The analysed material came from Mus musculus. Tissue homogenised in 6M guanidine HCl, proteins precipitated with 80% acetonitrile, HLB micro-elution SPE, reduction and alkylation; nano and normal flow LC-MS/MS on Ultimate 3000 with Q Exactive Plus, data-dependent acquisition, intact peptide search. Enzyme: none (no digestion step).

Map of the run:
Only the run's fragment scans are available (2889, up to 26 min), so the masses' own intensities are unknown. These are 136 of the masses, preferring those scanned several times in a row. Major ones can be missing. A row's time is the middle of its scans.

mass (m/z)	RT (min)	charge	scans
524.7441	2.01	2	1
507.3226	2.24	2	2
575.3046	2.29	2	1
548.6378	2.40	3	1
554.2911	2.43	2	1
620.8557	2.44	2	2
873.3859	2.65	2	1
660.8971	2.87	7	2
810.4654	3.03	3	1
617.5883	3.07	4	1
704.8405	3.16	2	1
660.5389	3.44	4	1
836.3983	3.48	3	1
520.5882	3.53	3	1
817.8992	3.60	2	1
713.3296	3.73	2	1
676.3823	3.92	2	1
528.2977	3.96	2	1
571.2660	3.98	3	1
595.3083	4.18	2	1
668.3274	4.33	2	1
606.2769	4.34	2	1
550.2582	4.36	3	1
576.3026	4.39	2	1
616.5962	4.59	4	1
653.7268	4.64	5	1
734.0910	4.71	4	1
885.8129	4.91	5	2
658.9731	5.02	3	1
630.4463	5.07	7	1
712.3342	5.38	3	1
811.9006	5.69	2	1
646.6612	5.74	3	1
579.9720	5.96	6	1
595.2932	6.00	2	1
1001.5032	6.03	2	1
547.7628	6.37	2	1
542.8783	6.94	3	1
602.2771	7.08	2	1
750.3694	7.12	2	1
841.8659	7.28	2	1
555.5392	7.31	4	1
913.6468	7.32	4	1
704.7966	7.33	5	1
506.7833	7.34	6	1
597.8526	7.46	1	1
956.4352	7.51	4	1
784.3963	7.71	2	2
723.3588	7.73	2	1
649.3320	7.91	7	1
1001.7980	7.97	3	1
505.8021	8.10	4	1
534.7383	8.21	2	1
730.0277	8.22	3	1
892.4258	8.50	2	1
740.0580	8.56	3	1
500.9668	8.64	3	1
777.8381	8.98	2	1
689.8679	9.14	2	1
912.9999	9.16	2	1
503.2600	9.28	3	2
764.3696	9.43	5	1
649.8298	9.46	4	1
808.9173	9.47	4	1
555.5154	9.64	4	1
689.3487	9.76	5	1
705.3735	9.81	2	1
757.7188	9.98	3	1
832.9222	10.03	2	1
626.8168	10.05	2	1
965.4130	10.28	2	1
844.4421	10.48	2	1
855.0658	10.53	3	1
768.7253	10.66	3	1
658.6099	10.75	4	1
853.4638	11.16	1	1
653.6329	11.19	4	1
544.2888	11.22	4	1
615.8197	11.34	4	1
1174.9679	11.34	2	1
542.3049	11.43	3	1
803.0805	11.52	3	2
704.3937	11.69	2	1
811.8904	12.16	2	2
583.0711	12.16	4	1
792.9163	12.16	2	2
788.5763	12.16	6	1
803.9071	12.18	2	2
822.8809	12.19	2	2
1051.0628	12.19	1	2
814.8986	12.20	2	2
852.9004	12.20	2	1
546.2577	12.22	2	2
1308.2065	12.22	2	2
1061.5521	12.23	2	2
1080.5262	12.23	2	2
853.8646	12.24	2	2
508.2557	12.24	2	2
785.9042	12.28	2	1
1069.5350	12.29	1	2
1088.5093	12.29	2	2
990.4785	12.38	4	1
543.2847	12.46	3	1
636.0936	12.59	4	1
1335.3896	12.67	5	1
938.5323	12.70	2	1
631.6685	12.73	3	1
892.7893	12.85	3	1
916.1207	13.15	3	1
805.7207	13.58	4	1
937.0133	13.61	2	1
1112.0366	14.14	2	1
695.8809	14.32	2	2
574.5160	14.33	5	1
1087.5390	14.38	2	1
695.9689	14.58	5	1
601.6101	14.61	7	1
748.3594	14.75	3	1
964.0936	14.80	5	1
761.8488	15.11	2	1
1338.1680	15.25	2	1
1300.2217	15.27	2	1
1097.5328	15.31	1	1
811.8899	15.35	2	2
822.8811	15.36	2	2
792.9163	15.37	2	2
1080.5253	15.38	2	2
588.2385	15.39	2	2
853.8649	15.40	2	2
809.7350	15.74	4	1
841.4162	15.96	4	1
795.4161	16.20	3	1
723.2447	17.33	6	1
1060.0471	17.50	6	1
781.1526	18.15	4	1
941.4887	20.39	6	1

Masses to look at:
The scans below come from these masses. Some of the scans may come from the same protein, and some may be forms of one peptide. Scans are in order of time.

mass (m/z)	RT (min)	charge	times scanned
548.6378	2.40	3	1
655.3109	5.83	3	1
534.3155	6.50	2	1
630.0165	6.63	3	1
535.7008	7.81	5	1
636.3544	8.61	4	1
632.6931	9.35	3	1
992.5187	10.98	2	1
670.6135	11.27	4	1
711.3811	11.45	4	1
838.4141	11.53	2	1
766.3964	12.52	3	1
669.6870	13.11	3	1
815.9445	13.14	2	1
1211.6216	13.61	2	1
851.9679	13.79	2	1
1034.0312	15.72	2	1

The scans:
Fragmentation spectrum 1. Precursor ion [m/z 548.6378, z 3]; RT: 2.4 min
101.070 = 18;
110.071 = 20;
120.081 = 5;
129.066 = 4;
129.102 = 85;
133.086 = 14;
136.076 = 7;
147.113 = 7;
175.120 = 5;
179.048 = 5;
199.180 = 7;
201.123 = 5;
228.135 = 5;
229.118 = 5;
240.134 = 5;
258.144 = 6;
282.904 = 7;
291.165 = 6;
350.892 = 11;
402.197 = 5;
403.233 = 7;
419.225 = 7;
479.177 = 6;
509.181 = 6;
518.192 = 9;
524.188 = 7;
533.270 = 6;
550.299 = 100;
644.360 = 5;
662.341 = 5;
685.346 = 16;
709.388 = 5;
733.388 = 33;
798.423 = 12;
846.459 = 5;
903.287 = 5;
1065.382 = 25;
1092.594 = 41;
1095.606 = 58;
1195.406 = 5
Annotation: 147.11 y1 +K; 291.17 y3 +SG; 419.23 y4 +Q; 662.34 y6 +DK; 733.39 y7 +A; 846.46 y8 +I; 644.36 y12++; 129.07 b2 +GA; 228.14 b3 +V; 685.35 b7; 798.42 b8 +I; 129.10 y1-H2O; 402.20 y4-NH3; 101.07 a2
Proposed peptide: GAVEKAEIIADKQSGK - very strong

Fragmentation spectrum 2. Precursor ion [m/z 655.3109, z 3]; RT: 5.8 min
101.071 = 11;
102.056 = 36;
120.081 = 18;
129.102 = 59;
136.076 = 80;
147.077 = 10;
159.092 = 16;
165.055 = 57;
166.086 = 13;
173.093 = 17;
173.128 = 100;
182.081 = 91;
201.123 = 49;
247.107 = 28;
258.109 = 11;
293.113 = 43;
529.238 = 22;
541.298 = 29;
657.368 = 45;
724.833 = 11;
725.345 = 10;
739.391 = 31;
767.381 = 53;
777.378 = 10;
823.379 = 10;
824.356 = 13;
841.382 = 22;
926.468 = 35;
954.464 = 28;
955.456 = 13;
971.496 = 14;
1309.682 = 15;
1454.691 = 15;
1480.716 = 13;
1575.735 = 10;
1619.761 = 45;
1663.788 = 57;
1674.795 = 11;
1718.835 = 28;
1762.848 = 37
Annotation: 182.08 y1 +Y; 258.11 b2 +QE; 529.24 b4 +RD; 841.38 b7 +PTN; 954.46 b8 +I; 1454.69 b12; 293.11 y2-H2O; 824.36 b7-NH3; 101.07 a1; 926.47 a8; 102.06 imm(E); 136.08 imm(Y); 159.09 imm(W)
Proposed peptide: QERDPTNIKWGEAGAEY - strong

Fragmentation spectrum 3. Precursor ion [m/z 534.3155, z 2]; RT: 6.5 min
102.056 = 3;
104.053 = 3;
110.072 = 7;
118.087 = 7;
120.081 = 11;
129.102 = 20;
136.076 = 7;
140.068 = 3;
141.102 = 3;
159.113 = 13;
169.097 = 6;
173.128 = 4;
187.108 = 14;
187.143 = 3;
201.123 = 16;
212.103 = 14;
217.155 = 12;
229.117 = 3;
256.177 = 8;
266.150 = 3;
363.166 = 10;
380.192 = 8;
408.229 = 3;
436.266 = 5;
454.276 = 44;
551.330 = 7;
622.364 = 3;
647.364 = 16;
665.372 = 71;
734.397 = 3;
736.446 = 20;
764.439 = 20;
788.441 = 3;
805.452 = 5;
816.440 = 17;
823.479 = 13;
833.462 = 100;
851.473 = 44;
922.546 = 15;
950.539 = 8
Annotation: 118.09 y1 +V; 217.16 y2 +V; 256.18 b2 +RV; 454.28 b4 +PT; 551.33 b5 +P; 665.37 b6 +N; 764.44 b7 +V; 851.47 b8 +S; 950.54 b9 +V; 436.27 b4-H2O; 647.36 b6-H2O; 833.46 b8-H2O; 736.45 a7; 823.48 a8; 922.55 a9; 159.11 internal-VS-CO; 169.10 internal-VS-H2O; 187.11 internal-VS; 212.10 internal-PN
Proposed peptide: RVPTPNVSVV - very strong

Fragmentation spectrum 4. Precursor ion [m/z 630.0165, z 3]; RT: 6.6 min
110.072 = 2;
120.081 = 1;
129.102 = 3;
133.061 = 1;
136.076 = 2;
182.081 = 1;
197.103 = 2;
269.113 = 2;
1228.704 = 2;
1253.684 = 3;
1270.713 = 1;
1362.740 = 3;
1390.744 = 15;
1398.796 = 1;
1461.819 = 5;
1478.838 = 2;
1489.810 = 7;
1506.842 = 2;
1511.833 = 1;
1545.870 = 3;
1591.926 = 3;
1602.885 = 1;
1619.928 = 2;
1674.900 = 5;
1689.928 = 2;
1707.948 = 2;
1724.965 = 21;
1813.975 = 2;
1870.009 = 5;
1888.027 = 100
Annotation: 182.08 y1 +Y; 269.11 y2 +S; 1398.80 y12; 1545.87 y13 +F; 1674.90 y14 +E; 1270.71 b11; 1506.84 b13 +HV; 1619.93 b14 +I; 1813.98 y15-NH3; 197.10 b2-NH3; 1253.68 b11-NH3; 1390.74 b12-NH3; 1489.81 b13-NH3; 1602.89 b14-NH3; 1689.93 b15-NH3; 1478.84 a13; 1591.93 a14; 1888.03 parent; 110.07 imm(H); 120.08 imm(F); 136.08 imm(Y)
Proposed peptide: GREFGNLARIRHVISY - strong

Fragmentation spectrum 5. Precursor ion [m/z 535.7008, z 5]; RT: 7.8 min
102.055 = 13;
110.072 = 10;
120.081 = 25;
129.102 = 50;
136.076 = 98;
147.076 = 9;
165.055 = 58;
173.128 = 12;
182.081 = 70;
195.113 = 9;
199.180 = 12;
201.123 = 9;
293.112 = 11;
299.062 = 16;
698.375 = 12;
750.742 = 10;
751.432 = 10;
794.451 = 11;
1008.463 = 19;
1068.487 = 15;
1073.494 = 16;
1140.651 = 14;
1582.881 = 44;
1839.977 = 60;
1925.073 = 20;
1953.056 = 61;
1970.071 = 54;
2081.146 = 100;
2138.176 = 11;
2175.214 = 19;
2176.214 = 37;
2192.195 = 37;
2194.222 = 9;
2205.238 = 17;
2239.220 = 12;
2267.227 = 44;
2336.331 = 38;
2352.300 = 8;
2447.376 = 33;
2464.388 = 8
Annotation: 182.08 y1 +Y; 201.12 b2 +VT; 1582.88 b13; 1839.98 b15 +QE; 1953.06 b16 +L; 2081.15 b17 +K; 2194.22 b18 +L; 293.11 y2-H2O; 2176.21 b18-H2O; 173.13 a2; 1925.07 a16; 102.06 imm(E); 120.08 imm(F); 136.08 imm(Y)
Proposed peptide: VTPRRPFEKSRLDQELKLIGEY - strong

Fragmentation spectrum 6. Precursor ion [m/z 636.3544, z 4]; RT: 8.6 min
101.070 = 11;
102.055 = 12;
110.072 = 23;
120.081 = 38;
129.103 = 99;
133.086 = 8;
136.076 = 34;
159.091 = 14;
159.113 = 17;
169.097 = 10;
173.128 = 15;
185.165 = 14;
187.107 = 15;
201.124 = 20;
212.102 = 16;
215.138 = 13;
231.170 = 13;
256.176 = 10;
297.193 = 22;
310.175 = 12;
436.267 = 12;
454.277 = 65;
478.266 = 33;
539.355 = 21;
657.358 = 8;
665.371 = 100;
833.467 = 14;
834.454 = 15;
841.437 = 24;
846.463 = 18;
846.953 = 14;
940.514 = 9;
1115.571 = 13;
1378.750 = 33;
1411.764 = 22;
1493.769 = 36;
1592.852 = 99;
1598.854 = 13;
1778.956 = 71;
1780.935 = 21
Compared with scan 3, the neutral mass is about 1474.77 Da heavier. The peaks in common include that scan's b2, b4 and b6. Moved by the same mass: scan 3's y1 to 1592.85 (y13 here).
Annotation: 310.18 y2 +KY; 478.27 y4 +PA; 1493.77 y12; 1592.85 y13 +V; 846.46 y14++ +V; 1778.96 y15 +S; 256.18 b2 +RV; 454.28 b4 +PT; 665.37 b6 +PN; 1378.75 b13; 120.08 b2-NH3++; 436.27 b4-H2O; 833.47 b8-H2O; 834.45 b8-NH3; 159.11 internal-VS-CO; 169.10 internal-PA; 187.11 internal-VS; 212.10 internal-PN; 215.14 internal-LT; 297.19 internal-KPA; 102.06 imm(E); 136.08 imm(Y)
Proposed peptide: RVPTPNVSVVDLTC[Carbamidomethyl]RLEKPAKY - strong

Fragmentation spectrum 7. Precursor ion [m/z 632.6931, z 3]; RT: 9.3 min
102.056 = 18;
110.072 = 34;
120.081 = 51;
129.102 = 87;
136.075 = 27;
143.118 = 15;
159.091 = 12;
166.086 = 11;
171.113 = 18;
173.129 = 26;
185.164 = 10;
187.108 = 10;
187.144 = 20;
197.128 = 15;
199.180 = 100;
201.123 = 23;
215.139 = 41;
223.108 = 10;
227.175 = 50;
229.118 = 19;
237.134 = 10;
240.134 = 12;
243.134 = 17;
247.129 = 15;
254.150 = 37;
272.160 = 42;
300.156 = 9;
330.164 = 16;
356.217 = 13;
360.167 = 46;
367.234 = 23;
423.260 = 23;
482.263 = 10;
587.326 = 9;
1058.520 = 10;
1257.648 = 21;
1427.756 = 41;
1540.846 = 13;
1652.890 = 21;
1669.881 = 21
Annotation: 166.09 y1 +F; 223.11 y2 +G; 360.17 y3 +H; 587.33 y5 +KV; 1058.52 y9; 1257.65 y11 +AK; 1427.76 y13 +GL; 1540.85 y14 +I; 1669.88 y15 +E; 227.18 b2 +LI; 356.22 b3 +E; 1652.89 y15-NH3; 199.18 a2; 143.12 internal-IG-CO; 171.11 internal-IG; 215.14 internal-IE-CO; 237.13 internal-VH; 243.13 internal-IE; 300.16 internal-EIG; 102.06 imm(E); 110.07 imm(H); 120.08 imm(F)
Proposed peptide: LIEIGLAKDDQLKVHGF - very strong

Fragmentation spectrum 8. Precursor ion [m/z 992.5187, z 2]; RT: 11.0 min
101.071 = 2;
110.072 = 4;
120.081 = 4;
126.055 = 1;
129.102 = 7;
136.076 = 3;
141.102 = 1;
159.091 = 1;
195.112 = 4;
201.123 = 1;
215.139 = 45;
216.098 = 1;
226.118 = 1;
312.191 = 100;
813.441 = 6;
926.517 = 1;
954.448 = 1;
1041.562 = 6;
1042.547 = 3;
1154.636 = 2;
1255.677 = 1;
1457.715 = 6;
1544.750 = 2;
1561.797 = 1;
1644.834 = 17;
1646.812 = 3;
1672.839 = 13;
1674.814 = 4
Annotation: 215.14 y2 +PV; 312.19 y3 +P; 813.44 b7; 926.52 b8 +L; 1041.56 b9 +D; 1154.64 b10 +L; 1255.68 b11 +T; 1544.75 b14 +SDS; 1672.84 b15 +Q; 1644.83 a15; 195.11 internal-PP; 201.12 internal-SL; 216.10 internal-SQ; 226.12 internal-QP; 101.07 imm(Q)
Proposed peptide: VSLERLDLDLTSDSQPPV - strong

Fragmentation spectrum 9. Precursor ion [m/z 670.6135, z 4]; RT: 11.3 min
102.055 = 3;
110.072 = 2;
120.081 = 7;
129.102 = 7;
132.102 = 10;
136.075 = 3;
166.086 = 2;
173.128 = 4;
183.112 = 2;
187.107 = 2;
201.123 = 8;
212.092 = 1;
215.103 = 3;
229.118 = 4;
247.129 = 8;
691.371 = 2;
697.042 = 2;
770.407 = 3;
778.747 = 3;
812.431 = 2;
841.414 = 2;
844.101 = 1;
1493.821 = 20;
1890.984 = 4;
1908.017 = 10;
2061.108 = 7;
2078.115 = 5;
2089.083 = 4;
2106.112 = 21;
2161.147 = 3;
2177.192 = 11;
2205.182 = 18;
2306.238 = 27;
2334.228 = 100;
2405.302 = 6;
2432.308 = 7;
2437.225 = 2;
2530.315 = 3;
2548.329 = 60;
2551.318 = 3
Annotation: 132.10 y1 +L; 247.13 y2 +D; 1493.82 b12; 1908.02 b16; 2106.11 b18 +PT; 2205.18 b19 +V; 2334.23 b20 +E; 778.75 b20+++; 2548.33 b22 +VD; 229.12 y2-H2O; 1890.98 b16-NH3; 2089.08 b18-NH3; 2530.32 b22-H2O; 102.06 a1; 2078.12 a18; 2177.19 a19; 2306.24 a20; 173.13 internal-TV-CO; 183.11 internal-TV-H2O; 187.11 internal-VD-CO; 201.12 internal-TV; 215.10 internal-VD; 110.07 imm(H); 120.08 imm(F)
Proposed peptide: [Acetyl]-SILRIHAREIFDSRGNPTVEVDL - strong

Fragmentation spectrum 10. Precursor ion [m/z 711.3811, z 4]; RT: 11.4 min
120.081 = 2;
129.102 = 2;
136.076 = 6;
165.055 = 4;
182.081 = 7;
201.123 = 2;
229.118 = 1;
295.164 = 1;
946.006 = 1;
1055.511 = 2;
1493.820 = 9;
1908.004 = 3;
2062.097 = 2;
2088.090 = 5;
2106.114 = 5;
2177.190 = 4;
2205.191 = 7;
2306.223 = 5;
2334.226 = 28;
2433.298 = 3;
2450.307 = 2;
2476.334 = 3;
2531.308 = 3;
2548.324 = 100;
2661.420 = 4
Against scan 9, the neutral mass is about 163.07 Da heavier. Recurring here: scan 9's b12, b16, b18, b19, b20 and b22. Shifted by that mass: that scan's y1 to 295.16 (y2 here).
Annotation: 182.08 y1 +Y; 295.16 y2 +L; 1493.82 b12; 1908.00 b16; 2106.11 b18 +PT; 2205.19 b19 +V; 2334.23 b20 +E; 2433.30 b21 +V; 2548.32 b22 +D; 2661.42 b23 +L; 946.01 b16-NH3++; 2088.09 b18-H2O; 2531.31 b22-NH3; 2177.19 a19; 2306.22 a20; 201.12 internal-TV; 229.12 internal-VE; 120.08 imm(F); 136.08 imm(Y)
Proposed peptide: [Acetyl]-SILRIHAREIFDSRGNPTVEVDLY - strong

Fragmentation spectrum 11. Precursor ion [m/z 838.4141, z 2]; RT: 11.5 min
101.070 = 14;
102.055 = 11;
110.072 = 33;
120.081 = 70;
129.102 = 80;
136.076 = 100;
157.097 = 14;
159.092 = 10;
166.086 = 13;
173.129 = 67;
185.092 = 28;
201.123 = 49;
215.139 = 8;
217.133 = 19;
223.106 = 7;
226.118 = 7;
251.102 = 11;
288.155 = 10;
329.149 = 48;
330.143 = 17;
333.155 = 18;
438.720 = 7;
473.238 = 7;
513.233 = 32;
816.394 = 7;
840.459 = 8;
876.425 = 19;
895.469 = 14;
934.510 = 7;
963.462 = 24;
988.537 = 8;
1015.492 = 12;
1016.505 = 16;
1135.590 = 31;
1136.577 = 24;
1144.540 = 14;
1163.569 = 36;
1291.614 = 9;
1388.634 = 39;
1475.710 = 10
Annotation: 166.09 y1 +F; 329.15 y2 +Y; 513.23 y4 +PS; 1015.49 y8; 1144.54 y9 +E; 1291.61 y10 +F; 1475.71 y12 +SP; 201.12 b2 +SL; 288.16 b3 +S; 473.24 b8++; 1016.51 b9 +A; 1163.57 b10 +F; 173.13 a2; 1135.59 a10; 157.10 internal-SP-CO; 185.09 internal-SP; 223.11 internal-SY-CO; 251.10 internal-SY; 101.07 imm(Q); 102.06 imm(E); 120.08 imm(F); 136.08 imm(Y)
Proposed peptide: SLSPFEQRAFPSYF - very strong

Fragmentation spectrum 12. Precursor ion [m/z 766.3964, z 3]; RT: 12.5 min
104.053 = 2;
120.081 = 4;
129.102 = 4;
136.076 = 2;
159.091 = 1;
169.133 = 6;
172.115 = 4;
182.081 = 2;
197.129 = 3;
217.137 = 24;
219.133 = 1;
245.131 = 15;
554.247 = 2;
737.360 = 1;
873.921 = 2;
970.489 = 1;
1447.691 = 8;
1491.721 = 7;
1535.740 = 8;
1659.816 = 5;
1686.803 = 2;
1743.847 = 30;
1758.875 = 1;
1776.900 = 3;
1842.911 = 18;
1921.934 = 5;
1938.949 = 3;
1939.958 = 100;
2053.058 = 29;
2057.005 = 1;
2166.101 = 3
Annotation: 182.08 y1 +Y; 1686.80 y15; 1743.85 y16 +G; 1842.91 y17 +V; 1939.96 y18 +P; 970.49 y18++; 2053.06 y19 +L; 2166.10 y20 +I; 245.13 b2 +MI; 1921.93 y18-H2O; 737.36 b14-NH3++; 217.14 a2; 169.13 internal-PV-CO; 197.13 internal-PV; 104.05 imm(M); 120.08 imm(F); 136.08 imm(Y)
Proposed peptide: MILPVGASSFREAMRIGAEVY - strong

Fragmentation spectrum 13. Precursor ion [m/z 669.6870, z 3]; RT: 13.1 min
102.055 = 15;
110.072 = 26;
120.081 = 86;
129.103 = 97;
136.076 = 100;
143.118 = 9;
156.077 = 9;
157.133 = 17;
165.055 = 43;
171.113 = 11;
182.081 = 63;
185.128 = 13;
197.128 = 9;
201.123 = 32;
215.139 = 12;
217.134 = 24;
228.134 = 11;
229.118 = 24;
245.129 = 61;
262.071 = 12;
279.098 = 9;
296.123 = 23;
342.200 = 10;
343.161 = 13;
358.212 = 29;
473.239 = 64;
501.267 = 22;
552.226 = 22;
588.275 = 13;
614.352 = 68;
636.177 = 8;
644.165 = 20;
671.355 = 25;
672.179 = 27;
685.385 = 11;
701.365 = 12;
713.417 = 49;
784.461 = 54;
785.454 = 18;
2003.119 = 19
Annotation: 182.08 y1 +Y; 296.12 y2 +N; 501.27 b5; 614.35 b6 +I; 713.42 b7 +V; 784.46 b8 +A; 279.10 y2-NH3; 342.20 internal-VEI; 343.16 internal-IND; 358.21 internal-PFI; 473.24 internal-DPFI; 102.06 imm(E); 120.08 imm(F); 136.08 imm(Y)
Proposed peptide: SGKVEIVAINDPFIDLNY - strong

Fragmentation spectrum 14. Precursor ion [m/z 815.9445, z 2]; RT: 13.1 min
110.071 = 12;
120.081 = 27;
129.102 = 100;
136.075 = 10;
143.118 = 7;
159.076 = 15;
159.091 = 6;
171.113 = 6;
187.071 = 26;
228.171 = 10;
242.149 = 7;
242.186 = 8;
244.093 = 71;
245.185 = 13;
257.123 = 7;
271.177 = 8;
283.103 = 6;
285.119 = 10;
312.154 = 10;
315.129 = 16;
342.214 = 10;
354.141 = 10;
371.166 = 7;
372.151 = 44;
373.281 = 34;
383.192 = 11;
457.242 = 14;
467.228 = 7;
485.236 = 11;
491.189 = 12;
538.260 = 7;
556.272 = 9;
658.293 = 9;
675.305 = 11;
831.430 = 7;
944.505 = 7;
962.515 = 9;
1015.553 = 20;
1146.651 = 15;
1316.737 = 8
Annotation: 245.19 y2 +LI; 373.28 y3 +K; 1146.65 y10; 187.07 b2 +DA; 244.09 b3 +G; 315.13 b4 +A; 372.15 b5 +G; 485.24 b6 +I; 556.27 b7 +A; 354.14 b5-H2O; 467.23 b6-H2O; 538.26 b7-H2O; 159.08 a2; 457.24 a6; 143.12 internal-GI-CO; 171.11 internal-GI; 228.17 internal-VK; 242.15 internal-AGI; 242.19 internal-KL; 257.12 internal-AGAG; 491.19 internal-NDNF; 120.08 imm(F)
Proposed peptide: DAGAGIALNDNFVKLI - very strong

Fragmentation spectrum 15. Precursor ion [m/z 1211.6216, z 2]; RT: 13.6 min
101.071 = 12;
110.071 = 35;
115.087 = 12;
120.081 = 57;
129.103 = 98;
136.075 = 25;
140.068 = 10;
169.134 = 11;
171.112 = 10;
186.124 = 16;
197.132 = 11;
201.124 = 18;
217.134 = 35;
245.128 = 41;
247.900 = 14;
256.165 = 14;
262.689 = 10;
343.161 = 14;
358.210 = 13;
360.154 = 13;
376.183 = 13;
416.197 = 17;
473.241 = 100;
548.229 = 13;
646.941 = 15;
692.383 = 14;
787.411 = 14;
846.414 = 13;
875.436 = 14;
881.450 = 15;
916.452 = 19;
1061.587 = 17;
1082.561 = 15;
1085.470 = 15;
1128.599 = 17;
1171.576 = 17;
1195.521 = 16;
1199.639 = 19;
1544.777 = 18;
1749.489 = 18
Against scan 13, the neutral mass is about 415.19 Da heavier. Moved by the same mass: that scan's b5 to 916.45 (b9 here), b7 to 1128.60 (b11 here), b8 to 1199.64 (b12 here).
Annotation: 881.45 y7; 256.17 b3 +AAI; 416.20 b4 +C[Carbamidomethyl]; 787.41 b8; 916.45 b9 +E; 1128.60 b11 +IV; 1199.64 b12 +A; 115.09 a2; 343.16 internal-IND; 358.21 internal-PFI; 360.15 internal-DPF; 376.18 internal-FID; 473.24 internal-DPFI; 120.08 imm(F); 136.08 imm(Y)
Proposed peptide: AAIC[Carbamidomethyl]SGKVEIVAINDPFIDLNY - strong

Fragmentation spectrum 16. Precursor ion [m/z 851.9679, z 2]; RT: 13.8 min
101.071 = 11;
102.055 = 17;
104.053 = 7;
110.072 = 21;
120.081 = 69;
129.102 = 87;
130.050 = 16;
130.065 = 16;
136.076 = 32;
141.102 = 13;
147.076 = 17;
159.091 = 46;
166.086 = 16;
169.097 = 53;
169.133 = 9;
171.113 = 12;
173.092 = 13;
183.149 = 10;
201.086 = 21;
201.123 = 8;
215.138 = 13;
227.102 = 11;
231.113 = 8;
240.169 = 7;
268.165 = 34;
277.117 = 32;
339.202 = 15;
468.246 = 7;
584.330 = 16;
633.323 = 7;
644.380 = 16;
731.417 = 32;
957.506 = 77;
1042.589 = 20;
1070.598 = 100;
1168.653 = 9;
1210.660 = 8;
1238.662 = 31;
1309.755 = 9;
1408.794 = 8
Annotation: 166.09 y1 +F; 633.32 y6; 644.38 b5; 731.42 b6 +S; 957.51 b8 +PE; 1070.60 b9 +L; 584.33 b10++ +P; 1408.79 b13 +AVA; 277.12 y2-H2O; 268.17 internal-PAV; 339.20 internal-PAVA; 468.25 internal-PAVAE; 102.06 imm(E); 120.08 imm(F)
Proposed peptide: RLNFLSPELPAVAEF - very strong

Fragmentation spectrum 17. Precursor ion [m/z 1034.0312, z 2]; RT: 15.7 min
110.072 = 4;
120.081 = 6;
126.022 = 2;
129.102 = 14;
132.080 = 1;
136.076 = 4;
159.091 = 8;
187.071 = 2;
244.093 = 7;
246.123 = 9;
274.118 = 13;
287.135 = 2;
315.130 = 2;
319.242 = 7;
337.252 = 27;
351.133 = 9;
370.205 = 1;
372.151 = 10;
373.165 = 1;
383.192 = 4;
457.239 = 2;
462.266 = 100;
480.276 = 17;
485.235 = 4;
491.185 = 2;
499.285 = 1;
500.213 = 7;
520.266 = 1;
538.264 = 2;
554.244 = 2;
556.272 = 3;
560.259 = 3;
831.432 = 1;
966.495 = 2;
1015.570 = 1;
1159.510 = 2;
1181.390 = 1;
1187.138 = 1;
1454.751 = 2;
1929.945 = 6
Relative to scan 14, this peptide measures about 436.17 Da heavier. Recurring here: scan 14's b2, b3, b4, b5, b6 and b7.
Annotation: 187.07 b2 +DA; 244.09 b3 +G; 315.13 b4 +A; 372.15 b5 +G; 485.24 b6 +I; 556.27 b7 +A; 538.26 b7-H2O; 287.14 a4; 457.24 a6; 120.08 imm(F); 136.08 imm(Y); 159.09 imm(W)
Proposed peptide: DAGAGIALNDNFVKLISWY - strong

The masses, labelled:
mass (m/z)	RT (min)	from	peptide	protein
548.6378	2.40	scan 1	GAVEKAEIIADKQSGK	Hnrnpa0
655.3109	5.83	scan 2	QERDPTNIKWGEAGAEY	Gapdh
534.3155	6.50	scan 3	RVPTPNVSVV	Gapdh (or a close relative)
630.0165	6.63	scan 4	GREFGNLARIRHVISY	Uqcrq
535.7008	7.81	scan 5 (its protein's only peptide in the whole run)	VTPRRPFEKSRLDQELKLIGEY	Rps9 (rests on one peptide)
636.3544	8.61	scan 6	RVPTPNVSVVDLTC[Carbamidomethyl]RLEKPAKY	Gapdh
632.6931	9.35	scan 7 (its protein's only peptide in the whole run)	LIEIGLAKDDQLKVHGF	Eif1 (rests on one peptide)
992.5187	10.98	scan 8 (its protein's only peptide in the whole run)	VSLERLDLDLTSDSQPPV	Trim28 (rests on one peptide)
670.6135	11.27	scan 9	[Acetyl]-SILRIHAREIFDSRGNPTVEVDL	Eno1
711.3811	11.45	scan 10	[Acetyl]-SILRIHAREIFDSRGNPTVEVDLY	Eno1
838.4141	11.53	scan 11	SLSPFEQRAFPSYF	Uqcrq
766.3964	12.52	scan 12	MILPVGASSFREAMRIGAEVY	Eno1
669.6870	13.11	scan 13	SGKVEIVAINDPFIDLNY	Gapdh
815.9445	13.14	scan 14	DAGAGIALNDNFVKLI	Gapdh
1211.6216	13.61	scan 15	AAIC[Carbamidomethyl]SGKVEIVAINDPFIDLNY	Gapdh
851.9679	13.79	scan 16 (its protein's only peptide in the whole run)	RLNFLSPELPAVAEF	Hadhb (rests on one peptide)
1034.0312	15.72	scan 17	DAGAGIALNDNFVKLISWY	Gapdh

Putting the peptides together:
- Scans 2, 3, 6, 13, 14, 15 and 17: 7 peptides of Glyceraldehyde-3-phosphate dehydrogenase (Gapdh, P16858). These scans cover residues 19-40, 76-92, 232-253 and 294-312 of its 333 residues. 1 of the peptides could also come from a close relative.
- Scans 4 and 11: 2 peptides of Cytochrome b-c1 complex subunit 8 (Uqcrq, Q9CQ69). These scans cover residues 2-31 of its 82 residues.
- Scans 9, 10 and 12: 3 peptides of Alpha-enolase (Eno1, P17182). These scans cover residues 2-25 and 169-189 of its 434 residues.